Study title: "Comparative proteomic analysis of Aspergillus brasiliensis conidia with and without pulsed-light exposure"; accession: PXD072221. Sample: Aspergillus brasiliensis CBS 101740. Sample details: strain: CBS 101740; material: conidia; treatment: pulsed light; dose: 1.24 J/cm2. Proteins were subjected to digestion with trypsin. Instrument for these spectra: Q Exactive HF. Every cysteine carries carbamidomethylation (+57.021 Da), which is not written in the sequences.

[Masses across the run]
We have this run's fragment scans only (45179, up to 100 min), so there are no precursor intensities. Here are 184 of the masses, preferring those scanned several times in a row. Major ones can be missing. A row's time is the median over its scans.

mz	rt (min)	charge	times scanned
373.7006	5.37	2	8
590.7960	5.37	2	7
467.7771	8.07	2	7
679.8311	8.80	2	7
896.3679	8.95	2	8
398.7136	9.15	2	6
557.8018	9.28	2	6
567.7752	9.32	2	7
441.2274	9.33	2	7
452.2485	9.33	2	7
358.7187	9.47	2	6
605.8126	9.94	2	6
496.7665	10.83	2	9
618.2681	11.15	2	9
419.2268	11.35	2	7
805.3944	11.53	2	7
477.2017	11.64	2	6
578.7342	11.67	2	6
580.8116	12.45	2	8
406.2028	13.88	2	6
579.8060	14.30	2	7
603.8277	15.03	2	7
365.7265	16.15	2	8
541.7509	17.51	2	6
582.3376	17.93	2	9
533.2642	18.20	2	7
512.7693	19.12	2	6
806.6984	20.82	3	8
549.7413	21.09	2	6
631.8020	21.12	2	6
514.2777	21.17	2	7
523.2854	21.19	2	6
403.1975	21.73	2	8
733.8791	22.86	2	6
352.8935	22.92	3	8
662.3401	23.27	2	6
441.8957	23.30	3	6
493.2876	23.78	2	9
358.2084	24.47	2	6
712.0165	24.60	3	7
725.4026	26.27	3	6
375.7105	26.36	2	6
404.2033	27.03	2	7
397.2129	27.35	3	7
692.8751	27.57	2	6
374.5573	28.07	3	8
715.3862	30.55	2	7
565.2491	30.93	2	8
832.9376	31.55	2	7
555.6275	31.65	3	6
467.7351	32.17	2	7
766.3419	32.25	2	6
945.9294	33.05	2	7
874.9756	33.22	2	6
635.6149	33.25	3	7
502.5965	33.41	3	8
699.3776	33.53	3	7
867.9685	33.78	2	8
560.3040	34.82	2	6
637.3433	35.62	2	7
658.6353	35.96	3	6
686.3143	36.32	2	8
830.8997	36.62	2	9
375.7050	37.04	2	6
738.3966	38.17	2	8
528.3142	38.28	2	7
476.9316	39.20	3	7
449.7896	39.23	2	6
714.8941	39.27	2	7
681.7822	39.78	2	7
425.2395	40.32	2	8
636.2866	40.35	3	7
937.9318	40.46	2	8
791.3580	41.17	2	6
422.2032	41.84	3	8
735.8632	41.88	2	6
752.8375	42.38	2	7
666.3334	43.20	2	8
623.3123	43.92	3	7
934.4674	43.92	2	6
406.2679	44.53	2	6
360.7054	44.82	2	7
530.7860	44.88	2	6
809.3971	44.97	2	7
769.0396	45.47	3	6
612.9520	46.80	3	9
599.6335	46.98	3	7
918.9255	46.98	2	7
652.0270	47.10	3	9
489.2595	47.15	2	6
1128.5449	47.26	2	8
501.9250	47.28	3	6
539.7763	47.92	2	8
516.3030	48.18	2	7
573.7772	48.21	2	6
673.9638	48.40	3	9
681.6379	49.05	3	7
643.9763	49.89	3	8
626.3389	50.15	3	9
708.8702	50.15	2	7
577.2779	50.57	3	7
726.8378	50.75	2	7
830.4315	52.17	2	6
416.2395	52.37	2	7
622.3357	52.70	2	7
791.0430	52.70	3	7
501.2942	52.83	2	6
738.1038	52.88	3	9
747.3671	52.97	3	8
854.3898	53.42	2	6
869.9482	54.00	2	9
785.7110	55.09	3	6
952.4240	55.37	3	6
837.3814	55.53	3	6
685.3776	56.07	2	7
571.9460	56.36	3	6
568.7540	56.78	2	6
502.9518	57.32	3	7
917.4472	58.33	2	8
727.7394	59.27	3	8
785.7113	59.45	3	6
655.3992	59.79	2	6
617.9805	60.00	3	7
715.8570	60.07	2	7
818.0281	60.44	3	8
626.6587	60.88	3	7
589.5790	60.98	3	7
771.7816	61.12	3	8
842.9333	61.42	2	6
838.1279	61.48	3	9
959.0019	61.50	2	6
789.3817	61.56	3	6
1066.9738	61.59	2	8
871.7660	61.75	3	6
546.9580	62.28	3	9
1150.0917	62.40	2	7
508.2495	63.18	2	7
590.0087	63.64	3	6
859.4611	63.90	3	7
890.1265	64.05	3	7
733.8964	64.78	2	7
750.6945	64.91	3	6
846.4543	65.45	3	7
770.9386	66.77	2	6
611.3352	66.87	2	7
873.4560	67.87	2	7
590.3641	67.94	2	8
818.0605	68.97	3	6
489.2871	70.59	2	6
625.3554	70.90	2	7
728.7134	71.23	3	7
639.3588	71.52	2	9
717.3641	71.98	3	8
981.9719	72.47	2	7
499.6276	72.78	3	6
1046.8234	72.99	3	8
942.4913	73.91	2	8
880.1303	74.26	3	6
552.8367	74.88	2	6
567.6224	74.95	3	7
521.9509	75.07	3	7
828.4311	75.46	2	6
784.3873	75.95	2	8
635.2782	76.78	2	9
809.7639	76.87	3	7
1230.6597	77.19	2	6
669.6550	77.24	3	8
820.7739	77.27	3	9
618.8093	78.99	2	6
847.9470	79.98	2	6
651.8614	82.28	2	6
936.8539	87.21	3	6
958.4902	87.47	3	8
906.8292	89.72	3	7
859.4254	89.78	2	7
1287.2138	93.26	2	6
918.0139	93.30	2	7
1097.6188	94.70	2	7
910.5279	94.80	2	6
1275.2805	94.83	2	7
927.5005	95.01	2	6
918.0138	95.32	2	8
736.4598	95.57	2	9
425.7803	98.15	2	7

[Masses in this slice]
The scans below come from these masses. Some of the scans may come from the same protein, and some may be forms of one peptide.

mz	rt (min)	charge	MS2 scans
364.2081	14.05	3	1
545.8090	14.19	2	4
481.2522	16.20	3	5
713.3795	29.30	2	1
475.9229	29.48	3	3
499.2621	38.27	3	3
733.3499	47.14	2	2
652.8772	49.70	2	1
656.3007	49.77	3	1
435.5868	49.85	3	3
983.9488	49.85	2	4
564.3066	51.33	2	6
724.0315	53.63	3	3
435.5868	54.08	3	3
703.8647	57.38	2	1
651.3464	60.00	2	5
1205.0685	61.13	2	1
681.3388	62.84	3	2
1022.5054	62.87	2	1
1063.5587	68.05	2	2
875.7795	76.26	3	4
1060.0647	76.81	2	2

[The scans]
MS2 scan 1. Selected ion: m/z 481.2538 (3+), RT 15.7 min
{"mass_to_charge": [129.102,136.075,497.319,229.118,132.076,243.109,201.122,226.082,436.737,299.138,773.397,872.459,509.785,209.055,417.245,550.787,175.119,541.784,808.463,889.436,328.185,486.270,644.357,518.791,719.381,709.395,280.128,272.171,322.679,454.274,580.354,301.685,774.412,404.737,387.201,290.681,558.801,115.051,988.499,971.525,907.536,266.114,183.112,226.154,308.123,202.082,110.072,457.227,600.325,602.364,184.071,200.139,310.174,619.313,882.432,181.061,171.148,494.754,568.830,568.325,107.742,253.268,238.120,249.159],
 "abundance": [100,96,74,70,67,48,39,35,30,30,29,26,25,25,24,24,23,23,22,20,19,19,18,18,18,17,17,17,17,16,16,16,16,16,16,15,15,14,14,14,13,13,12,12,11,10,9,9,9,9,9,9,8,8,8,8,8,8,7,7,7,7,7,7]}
Identified fragments: 175.119 (y1+), 272.171 (y2+), 497.319 (y4+), 249.159 (y4++), 644.357 (y5+), 322.679 (y5++), 773.397 (y6+), 387.201 (y6++), 872.459 (y7+), 436.737 (y7++), 971.525 (y8+), 486.270 (y8++), 550.787 (y9++), 600.325 (y10++), 243.109 (b2+), 580.354 (y5-CH4SO+), 290.681 (y5-CH4SO++), 709.395 (y6-CH4SO+), 808.463 (y7-CH4SO+), 404.737 (y7-CH4SO++), 907.536 (y8-CH4SO+), 454.274 (y8-CH4SO++), 518.791 (y9-CH4SO++), 541.784 (y9-H2O++), 568.325 (y10-CH4SO++), 226.082 (b2-NH3+), 310.174 (VEV-H2O internal), 328.185 (VEV internal), 457.227 (EVVE internal), 568.830 (y10-CH4SO++ 13C)
Best hit: NQVEVVEM[Oxidation]PKPR, 99%
Further peaks fit a co-eluting peptide: YYKVDGDGKIER (3+, m/z 481.58): 417.245 (y3+), 602.364 (y5+), 774.412 (y7+), 889.436 (y8+), 988.499 (y9+)

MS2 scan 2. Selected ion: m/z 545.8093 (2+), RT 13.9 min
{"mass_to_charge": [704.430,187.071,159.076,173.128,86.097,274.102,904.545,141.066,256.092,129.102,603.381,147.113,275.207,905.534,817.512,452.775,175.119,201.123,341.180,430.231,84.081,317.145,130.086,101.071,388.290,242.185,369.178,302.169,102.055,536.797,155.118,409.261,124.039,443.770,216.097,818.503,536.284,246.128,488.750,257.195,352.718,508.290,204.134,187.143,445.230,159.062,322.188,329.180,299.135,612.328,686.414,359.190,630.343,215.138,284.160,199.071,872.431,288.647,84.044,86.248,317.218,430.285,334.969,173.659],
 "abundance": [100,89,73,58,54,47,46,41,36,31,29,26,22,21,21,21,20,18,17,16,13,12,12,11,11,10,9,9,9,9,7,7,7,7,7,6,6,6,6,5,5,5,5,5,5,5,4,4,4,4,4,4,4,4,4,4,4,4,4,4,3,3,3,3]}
Identified fragments: 147.113 (y1+), 275.207 (y2+), 388.290 (y3+), 603.381 (y5+), 704.430 (y6+), 352.718 (y6++), 817.512 (y7+), 409.261 (y7++), 904.545 (y8+), 452.775 (y8++), 187.071 (b2+), 274.102 (b3+), 129.102 (y1-H2O+), 130.086 (y1-NH3+), 257.195 (y2-H2O+), 686.414 (y6-H2O+), 443.770 (y8-H2O++), 508.290 (y9-H2O++), 256.092 (b3-H2O+), 369.178 (b4-H2O+), 159.076 (a2+), 536.797 (precursor-H2O++), 173.128 (SI-CO internal), 187.143 (IT-CO internal), 201.123 (SI internal), 215.138 (IT internal), 216.097 (SQ internal), 242.185 (LK internal), 284.160 (SIT-H2O internal), 299.135 (TSQ-H2O internal), 302.169 (SIT internal), 317.145 (TSQ internal), 329.180 (SQL internal), 430.231 (ITSQ internal), 84.044 (immonium E-H2O), 84.081 (immonium K-NH3), 86.097 (immonium L/I), 101.071 (immonium Q), 102.055 (immonium E)
Best hit: GESITSQLKK, 99%

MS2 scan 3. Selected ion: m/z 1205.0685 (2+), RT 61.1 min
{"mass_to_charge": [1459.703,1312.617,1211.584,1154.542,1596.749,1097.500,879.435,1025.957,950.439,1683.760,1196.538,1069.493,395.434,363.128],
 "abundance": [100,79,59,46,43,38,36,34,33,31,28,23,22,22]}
Identified fragments: 879.435 (y8+), 1154.542 (y11+), 1211.584 (y12+), 1459.703 (y14+), 1596.749 (y15+), 1683.760 (y16+), 1025.957 (y19++), 950.439 (b9+), 1097.500 (b10+), 1312.617 (b13+), 1196.538 (precursor-NH3++)
Best hit: TSGIFGYSHFTGGFAGGQAEYVR, 90%

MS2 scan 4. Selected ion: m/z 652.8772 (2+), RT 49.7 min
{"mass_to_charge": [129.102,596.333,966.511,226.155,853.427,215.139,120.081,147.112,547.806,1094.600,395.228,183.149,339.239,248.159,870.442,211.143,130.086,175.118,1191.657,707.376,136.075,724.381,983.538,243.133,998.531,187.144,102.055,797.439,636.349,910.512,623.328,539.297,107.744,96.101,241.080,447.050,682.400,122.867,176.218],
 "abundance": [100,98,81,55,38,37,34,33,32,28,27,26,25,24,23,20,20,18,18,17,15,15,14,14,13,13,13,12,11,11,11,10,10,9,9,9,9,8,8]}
Identified fragments: 147.112 (y1+), 248.159 (y2+), 395.228 (y3+), 724.381 (y6+), 853.427 (y7+), 966.511 (y8+), 1094.600 (y9+), 547.806 (y9++), 1191.657 (y10+), 596.333 (y10++), 211.143 (b2+), 339.239 (b3+), 910.512 (b8+), 129.102 (y1-H2O+), 130.086 (y1-NH3+), 539.297 (y9-NH3++), 183.149 (a2+), 187.144 (TL-CO internal), 215.139 (TL internal), 226.155 (PK internal), 243.133 (LE internal), 102.055 (immonium E), 120.081 (immonium F)
Best hit: IPKLETLDFTK, 99%

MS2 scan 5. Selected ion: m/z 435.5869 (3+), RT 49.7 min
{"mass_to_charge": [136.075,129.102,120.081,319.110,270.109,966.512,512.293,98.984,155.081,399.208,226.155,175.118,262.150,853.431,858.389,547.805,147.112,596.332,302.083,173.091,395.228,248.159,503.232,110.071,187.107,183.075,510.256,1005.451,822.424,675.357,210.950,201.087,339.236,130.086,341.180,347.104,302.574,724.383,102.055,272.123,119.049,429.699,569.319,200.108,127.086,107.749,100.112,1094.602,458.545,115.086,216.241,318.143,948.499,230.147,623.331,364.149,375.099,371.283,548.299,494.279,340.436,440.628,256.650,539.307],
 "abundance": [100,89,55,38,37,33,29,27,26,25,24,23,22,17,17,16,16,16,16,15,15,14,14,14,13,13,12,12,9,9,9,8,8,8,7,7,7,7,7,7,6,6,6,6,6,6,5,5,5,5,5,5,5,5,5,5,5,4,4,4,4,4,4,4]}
Same neutral mass as scan 4, at another charge and at about the same time. Recurring here: scan 4's y2+, y3+, y6+, y7+, y8+, y9+, y9++ and y10++.
Identified fragments: 147.112 (y1+), 248.159 (y2+), 395.228 (y3+), 510.256 (y4+), 623.331 (y5+), 724.383 (y6+), 853.431 (y7+), 966.512 (y8+), 1094.602 (y9+), 547.805 (y9++), 596.332 (y10++), 339.236 (b3+), 129.102 (y1-H2O+), 130.086 (y1-NH3+), 230.147 (y2-H2O+), 948.499 (y8-H2O+), 364.149 (DFT internal), 102.055 (immonium E), 120.081 (immonium F)
Best hit: IPKLETLDFTK, 99%

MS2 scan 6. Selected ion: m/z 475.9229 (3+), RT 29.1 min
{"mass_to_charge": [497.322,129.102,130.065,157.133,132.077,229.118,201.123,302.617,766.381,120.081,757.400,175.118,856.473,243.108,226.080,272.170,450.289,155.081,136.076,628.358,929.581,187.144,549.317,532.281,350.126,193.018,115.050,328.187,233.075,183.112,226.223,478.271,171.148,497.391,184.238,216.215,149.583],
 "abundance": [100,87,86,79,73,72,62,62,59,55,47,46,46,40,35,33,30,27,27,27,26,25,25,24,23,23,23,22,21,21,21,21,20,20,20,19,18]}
Compared with scan 1, the neutral mass is about 15.99 Da lighter. Shared peaks include scan 1's b2+, y1+, y2+ and y4+. Shifted by that mass, divided by the ion's charge: scan 1's y5+ to 628.358, y6+ to 757.400, y7+ to 856.473, y8++ to 478.271.
Identified fragments: 175.118 (y1+), 272.170 (y2+), 497.322 (y4+), 628.358 (y5+), 757.400 (y6+), 856.473 (y7+), 478.271 (y8++), 243.108 (b2+), 226.080 (b2-NH3+), 328.187 (VEV internal)
Best hit: NQVEVVEMPKPR, 99%

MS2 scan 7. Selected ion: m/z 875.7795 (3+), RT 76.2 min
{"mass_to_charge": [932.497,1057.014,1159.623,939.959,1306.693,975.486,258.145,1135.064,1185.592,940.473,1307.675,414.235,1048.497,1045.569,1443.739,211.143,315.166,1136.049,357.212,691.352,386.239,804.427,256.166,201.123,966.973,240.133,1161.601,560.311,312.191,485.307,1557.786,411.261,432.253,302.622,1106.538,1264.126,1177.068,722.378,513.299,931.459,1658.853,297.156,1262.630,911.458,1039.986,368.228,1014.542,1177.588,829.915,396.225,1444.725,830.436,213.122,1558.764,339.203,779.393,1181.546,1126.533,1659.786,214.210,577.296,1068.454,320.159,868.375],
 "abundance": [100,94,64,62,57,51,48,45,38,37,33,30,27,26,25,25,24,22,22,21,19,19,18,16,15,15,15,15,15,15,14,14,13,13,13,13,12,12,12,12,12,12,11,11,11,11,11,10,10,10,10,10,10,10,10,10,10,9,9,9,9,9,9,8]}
Identified fragments: 432.253 (y4+), 560.311 (y5+), 691.352 (y6+), 932.497 (y9+), 1045.569 (y10+), 1159.623 (y11+), 1306.693 (y12+), 1443.739 (y13+), 722.378 (y13++), 1557.786 (y14+), 779.393 (y14++), 1658.853 (y15+), 829.915 (y15++), 939.959 (y17++), 975.486 (y18++), 1057.014 (y19++), 1106.538 (y20++), 1135.064 (y21++), 1185.592 (y22++), 256.166 (b3+), 357.212 (b4+), 414.235 (b5+), 513.299 (b6+), 804.427 (b9+), 911.458 (b18++), 931.459 (y17-NH3++), 966.973 (y18-NH3++), 1048.497 (y19-NH3++), 1126.533 (y21-NH3++), 1177.068 (y22-NH3++), 339.203 (b4-H2O+), 396.225 (b5-H2O+), 386.239 (a5+), 485.307 (a6+), 201.123 (VT internal), 240.133 (GVT-H2O internal), 258.145 (GVT internal), 315.166 (GVTG internal), 320.159 (GVY internal)
Best hit: VGVTGVYAGYTNHFNIGALMQTGVR, 99%

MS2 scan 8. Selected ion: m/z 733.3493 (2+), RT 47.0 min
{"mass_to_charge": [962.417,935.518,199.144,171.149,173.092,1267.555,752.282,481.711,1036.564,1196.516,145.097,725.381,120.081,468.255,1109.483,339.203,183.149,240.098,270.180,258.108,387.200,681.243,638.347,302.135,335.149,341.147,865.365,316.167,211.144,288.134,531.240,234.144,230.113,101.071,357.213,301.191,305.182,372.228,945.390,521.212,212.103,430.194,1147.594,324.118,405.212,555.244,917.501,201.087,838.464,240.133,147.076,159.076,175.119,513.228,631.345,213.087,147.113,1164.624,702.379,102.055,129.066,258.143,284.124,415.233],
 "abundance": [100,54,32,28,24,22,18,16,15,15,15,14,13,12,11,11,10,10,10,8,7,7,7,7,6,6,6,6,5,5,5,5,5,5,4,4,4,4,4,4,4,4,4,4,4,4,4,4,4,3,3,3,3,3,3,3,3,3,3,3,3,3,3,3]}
Identified fragments: 175.119 (y1+), 335.149 (y2+), 521.212 (y4+), 681.243 (y5+), 752.282 (y6+), 865.365 (y7+), 962.417 (y8+), 481.711 (y8++), 1109.483 (y9+), 555.244 (y9++), 1196.516 (y10+), 1267.555 (y11+), 199.144 (b2+), 270.180 (b3+), 357.213 (b4+), 945.390 (y8-NH3+), 339.203 (b4-H2O+), 171.149 (a2+), 159.076 (AS internal), 183.149 (PI-CO internal), 211.144 (PI internal), 240.133 (VAS-H2O internal), 258.143 (VAS internal), 405.212 (VASF internal), 102.055 (immonium E), 120.081 (immonium F)
Best hit: VVASFPIACGECR, 99%
Further peaks fit a co-eluting peptide: TAEQTPLSGLYASK (2+, m/z 733.38): 147.113 (y1+), 173.092 (b2+), 234.144 (y2+), 302.135 (b3+), 305.182 (y3+), 430.194 (b4+), 531.240 (b5+), 638.347 (y6+), 725.381 (y7+), 838.464 (y8+), 935.518 (y9+), 1036.564 (y10+), 1164.624 (y11+)

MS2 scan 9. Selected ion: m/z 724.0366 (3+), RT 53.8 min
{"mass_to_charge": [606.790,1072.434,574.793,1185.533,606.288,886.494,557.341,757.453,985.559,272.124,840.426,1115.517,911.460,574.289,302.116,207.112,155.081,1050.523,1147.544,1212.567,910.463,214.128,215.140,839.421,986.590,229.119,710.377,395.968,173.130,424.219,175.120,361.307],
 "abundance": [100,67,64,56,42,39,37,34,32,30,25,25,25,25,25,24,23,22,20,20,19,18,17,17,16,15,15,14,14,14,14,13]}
Identified fragments: 557.341 (y6+), 757.453 (y8+), 886.494 (y9+), 985.559 (y10+), 272.124 (b3+), 1072.434 (b10+), 1185.533 (b11+), 424.219 (b5-H2O+)
Best hit: GDVLGHEFCGIVETVGPGAKK, 90%

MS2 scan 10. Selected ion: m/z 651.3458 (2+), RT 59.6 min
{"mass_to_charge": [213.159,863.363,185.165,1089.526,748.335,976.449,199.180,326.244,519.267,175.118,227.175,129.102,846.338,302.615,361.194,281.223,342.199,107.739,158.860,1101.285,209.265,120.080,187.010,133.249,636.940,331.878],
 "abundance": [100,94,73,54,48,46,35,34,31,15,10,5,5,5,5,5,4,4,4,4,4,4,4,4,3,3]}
Identified fragments: 175.118 (y1+), 361.194 (y2+), 519.267 (y4+), 748.335 (y7+), 863.363 (y8+), 976.449 (y9+), 1089.526 (y10+), 213.159 (b2+), 326.244 (b3+), 846.338 (y8-NH3+), 185.165 (a2+), 199.180 (IL-CO internal), 227.175 (IL internal), 342.199 (LID internal)
Best hit: VILIDGGDSAWR, 99%

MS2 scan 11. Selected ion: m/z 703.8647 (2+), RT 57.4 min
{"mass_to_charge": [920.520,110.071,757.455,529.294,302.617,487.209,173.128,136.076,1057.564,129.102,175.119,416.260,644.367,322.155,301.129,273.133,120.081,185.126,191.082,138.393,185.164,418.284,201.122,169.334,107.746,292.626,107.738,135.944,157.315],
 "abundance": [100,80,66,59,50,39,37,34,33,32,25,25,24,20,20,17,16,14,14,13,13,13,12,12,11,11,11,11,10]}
Identified fragments: 175.119 (y1+), 416.260 (y3+), 644.367 (y5+), 757.455 (y6+), 920.520 (y7+), 1057.564 (y8+), 529.294 (y8++), 487.209 (b3+), 322.155 (a2+), 273.133 (HY-CO internal), 301.129 (HY internal), 110.071 (immonium H), 136.076 (immonium Y)
Best hit: YWHYLLDQIR, 99%

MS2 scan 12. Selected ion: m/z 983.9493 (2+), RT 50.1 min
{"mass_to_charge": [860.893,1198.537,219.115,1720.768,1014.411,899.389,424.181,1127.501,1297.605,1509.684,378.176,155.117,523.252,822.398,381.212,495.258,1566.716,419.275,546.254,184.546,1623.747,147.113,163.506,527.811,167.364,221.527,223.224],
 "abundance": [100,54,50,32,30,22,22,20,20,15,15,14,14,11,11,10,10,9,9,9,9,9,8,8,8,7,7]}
Identified fragments: 147.113 (y1+), 381.212 (y3+), 899.389 (y8+), 1014.411 (y9+), 1127.501 (y10+), 1198.537 (y11+), 1297.605 (y12+), 1509.684 (y14+), 1566.716 (y15+), 1720.768 (y17+), 860.893 (y17++), 219.115 (a2+), 424.181 (PGGPD internal), 523.252 (PGGPDV internal)
Best hit: M[Oxidation]VPGGPDVALDCTAGEYAK, 99%

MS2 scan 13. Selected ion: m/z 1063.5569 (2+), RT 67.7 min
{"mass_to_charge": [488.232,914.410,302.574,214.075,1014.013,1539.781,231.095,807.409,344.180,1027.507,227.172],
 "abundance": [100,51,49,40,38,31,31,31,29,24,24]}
Identified fragments: 488.232 (y4+), 914.410 (y8+), 1027.507 (y9+), 1014.013 (y18++), 1539.781 (b14+), 227.172 (LL internal)
Best hit: VPYGDVNLLKLPDDVPDEK, 90%

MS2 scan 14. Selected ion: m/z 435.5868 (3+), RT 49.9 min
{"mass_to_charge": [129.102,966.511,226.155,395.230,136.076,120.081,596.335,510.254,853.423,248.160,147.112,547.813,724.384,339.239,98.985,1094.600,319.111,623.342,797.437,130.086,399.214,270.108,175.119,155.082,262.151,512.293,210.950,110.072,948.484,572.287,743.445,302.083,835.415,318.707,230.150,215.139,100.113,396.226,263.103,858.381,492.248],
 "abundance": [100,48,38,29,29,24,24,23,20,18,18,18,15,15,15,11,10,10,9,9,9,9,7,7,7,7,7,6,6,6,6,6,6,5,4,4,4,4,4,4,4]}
Same precursor as scan 5 and at about the same time. The peaks in common include that scan's y4+, y5+, y6+, y7+, y8+, y9+, y9++ and y10++.
Identified fragments: 147.112 (y1+), 248.160 (y2+), 395.230 (y3+), 510.254 (y4+), 623.342 (y5+), 724.384 (y6+), 853.423 (y7+), 966.511 (y8+), 1094.600 (y9+), 547.813 (y9++), 596.335 (y10++), 339.239 (b3+), 129.102 (y1-H2O+), 130.086 (y1-NH3+), 230.150 (y2-H2O+), 492.248 (y4-H2O+), 835.415 (y7-H2O+), 215.139 (TL internal), 226.155 (PK internal), 263.103 (DF internal), 120.081 (immonium F)
Best hit: IPKLETLDFTK, 99%

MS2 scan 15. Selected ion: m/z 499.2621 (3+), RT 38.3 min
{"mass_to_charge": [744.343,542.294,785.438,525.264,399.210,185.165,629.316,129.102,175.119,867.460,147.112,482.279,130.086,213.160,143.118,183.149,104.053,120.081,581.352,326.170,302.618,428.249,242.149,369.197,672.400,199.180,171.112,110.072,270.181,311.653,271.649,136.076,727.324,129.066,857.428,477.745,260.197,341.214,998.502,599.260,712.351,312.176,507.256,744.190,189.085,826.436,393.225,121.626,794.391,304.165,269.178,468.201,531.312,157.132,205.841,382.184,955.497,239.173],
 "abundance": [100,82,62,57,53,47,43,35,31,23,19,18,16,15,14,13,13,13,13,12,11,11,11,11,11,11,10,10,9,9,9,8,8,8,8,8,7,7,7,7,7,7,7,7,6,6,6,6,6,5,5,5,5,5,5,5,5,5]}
Identified fragments: 175.119 (y1+), 312.176 (y2+), 399.210 (y3+), 629.316 (y5+), 744.343 (y6+), 857.428 (y7+), 477.745 (y8++), 428.249 (b4+), 542.294 (b5+), 271.649 (b5++), 867.460 (b8+), 998.502 (b9+), 382.184 (y3-NH3+), 727.324 (y6-NH3+), 525.264 (b5-NH3+), 326.170 (PLD internal), 104.053 (immonium M), 110.072 (immonium H)
Best hit: KGEINPLDMVSHR, 99%

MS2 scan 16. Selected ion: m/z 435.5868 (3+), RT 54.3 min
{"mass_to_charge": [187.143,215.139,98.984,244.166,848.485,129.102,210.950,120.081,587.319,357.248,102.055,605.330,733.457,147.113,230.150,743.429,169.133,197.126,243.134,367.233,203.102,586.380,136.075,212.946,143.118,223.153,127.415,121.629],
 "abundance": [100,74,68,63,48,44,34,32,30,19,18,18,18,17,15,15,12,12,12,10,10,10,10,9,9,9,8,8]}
Identified fragments: 147.113 (y1+), 244.166 (y2+), 357.248 (y3+), 733.457 (y6+), 367.233 (y6++), 848.485 (y7+), 243.134 (b2+), 129.102 (y1-H2O+), 215.139 (a2+), 230.150 (TK internal), 102.055 (immonium E), 120.081 (immonium F)
Best hit: LETLDFTKLPK, 99%

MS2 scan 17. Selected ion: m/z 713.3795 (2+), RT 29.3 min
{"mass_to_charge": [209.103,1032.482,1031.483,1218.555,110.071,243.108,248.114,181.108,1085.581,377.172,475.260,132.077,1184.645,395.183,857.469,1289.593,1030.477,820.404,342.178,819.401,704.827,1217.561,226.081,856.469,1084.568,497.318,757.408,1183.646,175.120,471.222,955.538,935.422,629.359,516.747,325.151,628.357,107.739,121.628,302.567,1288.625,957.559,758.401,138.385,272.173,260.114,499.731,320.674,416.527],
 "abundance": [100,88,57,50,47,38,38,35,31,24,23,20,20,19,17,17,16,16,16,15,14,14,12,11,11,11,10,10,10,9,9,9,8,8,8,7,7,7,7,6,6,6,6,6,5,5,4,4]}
The same neutral mass as scan 6, at another charge and at about the same time. Shared peaks include that scan's b2+, y1+, y2+, y4+, y5+, y6+ and y7+.
Identified fragments: 175.120 (y1+), 272.173 (y2+), 497.318 (y4+), 628.357 (y5+), 757.408 (y6+), 856.469 (y7+), 955.538 (y8+), 1084.568 (y9+), 1183.646 (y10+), 243.108 (b2+), 342.178 (b3+), 471.222 (b4+), 226.081 (b2-NH3+), 325.151 (b3-NH3+)
Best hit: NQVEVVEMPKPR, 99%

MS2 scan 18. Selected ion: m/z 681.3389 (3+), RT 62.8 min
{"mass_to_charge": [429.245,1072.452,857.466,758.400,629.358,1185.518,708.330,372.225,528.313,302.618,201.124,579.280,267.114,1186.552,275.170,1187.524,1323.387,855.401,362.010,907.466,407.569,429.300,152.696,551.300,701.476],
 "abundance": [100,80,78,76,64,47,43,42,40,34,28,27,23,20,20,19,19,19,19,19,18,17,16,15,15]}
Against scan 9, this peptide measures about 128.09 Da lighter. Recurring here: scan 9's b10+ and b11+. Moved by the same mass: scan 9's y6+ to 429.245 (y5+ here), y8+ to 629.358 (y7+ here), y9+ to 758.400 (y8+ here), y10+ to 857.466 (y9+ here).
Identified fragments: 275.170 (y3+), 372.225 (y4+), 429.245 (y5+), 528.313 (y6+), 629.358 (y7+), 758.400 (y8+), 857.466 (y9+), 579.280 (b6+), 708.330 (b7+), 855.401 (b8+), 1072.452 (b10+), 1185.518 (b11+), 201.124 (y2-NH3+)
Best hit: GDVLGHEFCGIVETVGPGAK, 99%

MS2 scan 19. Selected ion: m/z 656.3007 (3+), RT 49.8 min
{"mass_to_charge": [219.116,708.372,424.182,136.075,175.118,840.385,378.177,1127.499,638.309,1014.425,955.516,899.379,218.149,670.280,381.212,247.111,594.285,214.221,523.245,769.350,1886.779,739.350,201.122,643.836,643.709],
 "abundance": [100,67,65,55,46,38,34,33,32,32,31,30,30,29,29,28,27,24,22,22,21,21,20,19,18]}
The same neutral mass as scan 12, at another charge and at about the same time. Shared peaks include that scan's y3+, y8+, y9+ and y10+.
Identified fragments: 218.149 (y2+), 381.212 (y3+), 638.309 (y6+), 739.350 (y7+), 899.379 (y8+), 1014.425 (y9+), 1127.499 (y10+), 247.111 (b2+), 670.280 (b7+), 769.350 (b8+), 840.385 (b9+), 201.122 (y2-NH3+), 219.116 (a2+), 424.182 (PGGPD internal), 523.245 (PGGPDV internal), 136.075 (immonium Y)
Best hit: M[Oxidation]VPGGPDVALDCTAGEYAK, 99%

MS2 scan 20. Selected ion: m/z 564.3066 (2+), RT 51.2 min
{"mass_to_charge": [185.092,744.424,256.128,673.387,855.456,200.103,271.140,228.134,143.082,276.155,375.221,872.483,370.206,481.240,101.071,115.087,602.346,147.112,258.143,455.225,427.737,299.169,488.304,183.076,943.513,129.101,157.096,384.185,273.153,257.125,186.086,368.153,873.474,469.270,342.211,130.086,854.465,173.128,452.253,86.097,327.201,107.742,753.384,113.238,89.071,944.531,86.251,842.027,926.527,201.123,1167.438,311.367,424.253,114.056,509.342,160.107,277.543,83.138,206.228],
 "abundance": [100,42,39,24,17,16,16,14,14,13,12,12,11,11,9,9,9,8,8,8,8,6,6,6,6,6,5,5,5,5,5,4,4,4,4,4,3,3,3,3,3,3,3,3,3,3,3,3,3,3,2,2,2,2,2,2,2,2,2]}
Identified fragments: 147.112 (y1+), 276.155 (y2+), 375.221 (y3+), 488.304 (y4+), 602.346 (y5+), 673.387 (y6+), 744.424 (y7+), 872.483 (y8+), 943.513 (y9+), 114.056 (b1+), 185.092 (b2+), 256.128 (b3+), 384.185 (b4+), 455.225 (b5+), 753.384 (b8+), 129.101 (y1-H2O+), 130.086 (y1-NH3+), 258.143 (y2-H2O+), 854.465 (y8-H2O+), 855.456 (y8-NH3+), 427.737 (y8-H2O++), 157.096 (a2+), 228.134 (a3+), 115.087 (AA-CO internal), 143.082 (AA internal), 186.086 (AN internal), 200.103 (AQ internal), 257.125 (AAN internal), 271.140 (AAQ internal), 299.169 (ANL internal), 327.201 (NLV internal), 370.206 (AANL internal), 86.097 (immonium L/I), 101.071 (immonium Q)
Best hit: [Acetyl]-AAAQAANLVEK, 99%

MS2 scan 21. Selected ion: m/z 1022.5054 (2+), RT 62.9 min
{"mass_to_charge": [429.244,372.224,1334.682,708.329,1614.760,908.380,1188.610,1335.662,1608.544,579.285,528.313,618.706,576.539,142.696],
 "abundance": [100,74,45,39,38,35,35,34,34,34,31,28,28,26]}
Identified fragments: 372.224 (y4+), 429.244 (y5+), 528.313 (y6+), 1334.682 (y13+), 579.285 (b6+), 708.329 (b7+)
Best hit: GDVLGHEFCGIVETVGPGAK via the M+2 peak, 90%

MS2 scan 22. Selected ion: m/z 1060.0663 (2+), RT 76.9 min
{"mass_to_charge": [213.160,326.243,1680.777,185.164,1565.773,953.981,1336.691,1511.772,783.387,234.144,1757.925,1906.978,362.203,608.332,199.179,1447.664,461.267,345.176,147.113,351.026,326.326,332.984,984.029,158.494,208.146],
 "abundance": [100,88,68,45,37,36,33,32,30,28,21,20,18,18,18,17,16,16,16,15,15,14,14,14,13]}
Against scan 10, this peptide measures about 817.44 Da heavier. The peaks in common include that scan's b2+ and b3+. Shifted by that mass: scan 10's y4+ to 1336.691 (y11+ here), y7+ to 1565.773 (y14+ here), y8+ to 1680.777 (y15+ here), y10+ to 1906.978 (y17+ here).
Identified fragments: 147.113 (y1+), 234.144 (y2+), 362.203 (y3+), 461.267 (y4+), 608.332 (y5+), 1336.691 (y11+), 1565.773 (y14+), 783.387 (y14++), 1680.777 (y15+), 1906.978 (y17+), 953.981 (y17++), 213.160 (b2+), 326.243 (b3+), 1511.772 (b14+), 1757.925 (b16+), 345.176 (y3-NH3+), 185.164 (a2+)
Best hit: VILIDGGDSAWRLDFVQSK, 99%

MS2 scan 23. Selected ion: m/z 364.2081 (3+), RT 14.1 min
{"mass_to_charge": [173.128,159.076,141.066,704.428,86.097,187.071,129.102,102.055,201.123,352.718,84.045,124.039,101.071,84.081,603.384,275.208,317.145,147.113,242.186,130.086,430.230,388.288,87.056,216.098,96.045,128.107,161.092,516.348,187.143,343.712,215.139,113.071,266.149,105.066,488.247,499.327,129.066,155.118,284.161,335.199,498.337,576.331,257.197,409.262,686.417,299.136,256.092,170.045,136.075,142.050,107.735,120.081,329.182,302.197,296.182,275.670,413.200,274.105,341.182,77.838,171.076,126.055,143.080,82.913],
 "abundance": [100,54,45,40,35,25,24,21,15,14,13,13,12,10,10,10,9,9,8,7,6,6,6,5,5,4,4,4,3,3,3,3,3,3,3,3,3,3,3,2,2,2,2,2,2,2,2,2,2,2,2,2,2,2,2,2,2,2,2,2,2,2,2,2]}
The same neutral mass as scan 2, in a different charge state and at about the same time. Shared peaks include scan 2's b3+, y1+, y2+, y3+, y5+, y6+, y6++ and y7++.
Identified fragments: 147.113 (y1+), 275.208 (y2+), 388.288 (y3+), 516.348 (y4+), 603.384 (y5+), 302.197 (y5++), 704.428 (y6+), 352.718 (y6++), 409.262 (y7++), 187.071 (b2+), 274.105 (b3+), 129.102 (y1-H2O+), 130.086 (y1-NH3+), 257.197 (y2-H2O+), 498.337 (y4-H2O+), 499.327 (y4-NH3+), 686.417 (y6-H2O+), 343.712 (y6-H2O++), 256.092 (b3-H2O+), 159.076 (a2+), 299.136 (TSQ-H2O internal), 317.145 (TSQ internal), 329.182 (SQL internal), 430.230 (ITSQ internal), 84.045 (immonium E-H2O), 84.081 (immonium K-NH3), 86.097 (immonium L/I), 101.071 (immonium Q), 102.055 (immonium E)
Best hit: GESITSQLKK, 99%

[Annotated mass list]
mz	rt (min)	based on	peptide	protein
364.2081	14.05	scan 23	GESITSQLKK	Alcohol dehydrogenase-like N-terminal domain-containing protein (A0A1L9UCB3)
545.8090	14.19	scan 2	GESITSQLKK	Alcohol dehydrogenase-like N-terminal domain-containing protein (A0A1L9UCB3)
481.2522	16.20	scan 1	NQVEVVEM[Oxidation]PKPR	Alcohol dehydrogenase-like N-terminal domain-containing protein (A0A1L9UCB3)
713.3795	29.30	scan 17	NQVEVVEMPKPR	Alcohol dehydrogenase-like N-terminal domain-containing protein (A0A1L9UCB3)
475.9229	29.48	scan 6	NQVEVVEMPKPR	Alcohol dehydrogenase-like N-terminal domain-containing protein (A0A1L9UCB3)
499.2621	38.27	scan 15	KGEINPLDMVSHR	Alcohol dehydrogenase-like N-terminal domain-containing protein (A0A1L9UCB3)
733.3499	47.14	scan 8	VVASFPIACGECR	Alcohol dehydrogenase-like N-terminal domain-containing protein (A0A1L9UCB3)
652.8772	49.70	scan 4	IPKLETLDFTK	Alcohol dehydrogenase-like N-terminal domain-containing protein (A0A1L9UCB3)
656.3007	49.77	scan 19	M[Oxidation]VPGGPDVALDCTAGEYAK	Alcohol dehydrogenase-like N-terminal domain-containing protein (A0A1L9UCB3)
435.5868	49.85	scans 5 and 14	IPKLETLDFTK	Alcohol dehydrogenase-like N-terminal domain-containing protein (A0A1L9UCB3)
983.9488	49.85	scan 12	M[Oxidation]VPGGPDVALDCTAGEYAK	Alcohol dehydrogenase-like N-terminal domain-containing protein (A0A1L9UCB3)
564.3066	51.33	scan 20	[Acetyl]-AAAQAANLVEK	Alcohol dehydrogenase-like N-terminal domain-containing protein (A0A1L9UCB3)
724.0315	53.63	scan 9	GDVLGHEFCGIVETVGPGAKK	Alcohol dehydrogenase-like N-terminal domain-containing protein (A0A1L9UCB3)
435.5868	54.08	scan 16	LETLDFTKLPK	Alcohol dehydrogenase-like N-terminal domain-containing protein (A0A1L9UCB3)
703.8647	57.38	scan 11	YWHYLLDQIR	Alcohol dehydrogenase-like N-terminal domain-containing protein (A0A1L9UCB3)
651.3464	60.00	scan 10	VILIDGGDSAWR	Alcohol dehydrogenase-like N-terminal domain-containing protein (A0A1L9UCB3)
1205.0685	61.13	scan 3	TSGIFGYSHFTGGFAGGQAEYVR	Alcohol dehydrogenase-like N-terminal domain-containing protein (A0A1L9UCB3)
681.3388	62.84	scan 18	GDVLGHEFCGIVETVGPGAK	Alcohol dehydrogenase-like N-terminal domain-containing protein (A0A1L9UCB3)
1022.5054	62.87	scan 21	GDVLGHEFCGIVETVGPGAK via the M+2 peak	Alcohol dehydrogenase-like N-terminal domain-containing protein (A0A1L9UCB3)
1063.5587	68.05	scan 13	VPYGDVNLLKLPDDVPDEK	Alcohol dehydrogenase-like N-terminal domain-containing protein (A0A1L9UCB3)
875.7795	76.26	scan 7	VGVTGVYAGYTNHFNIGALMQTGVR	Alcohol dehydrogenase-like N-terminal domain-containing protein (A0A1L9UCB3)
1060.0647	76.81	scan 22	VILIDGGDSAWRLDFVQSK	Alcohol dehydrogenase-like N-terminal domain-containing protein (A0A1L9UCB3)

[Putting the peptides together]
- Scans 1, 2, 3, 4, 5, 6, 7, 8, 9, 10, 11, 12, 13, 14, 15, 16, 17, 18, 19, 20, 21, 22 and 23: 16 peptides of Alcohol dehydrogenase-like N-terminal domain-containing protein (ASPBRDRAFT_45633, A0A1L9UCB3). These scans cover residues 2-12, 50-61, 95-115, 122-134, 161-202, 252-313, 346-370 and 382-404 of its 447 residues.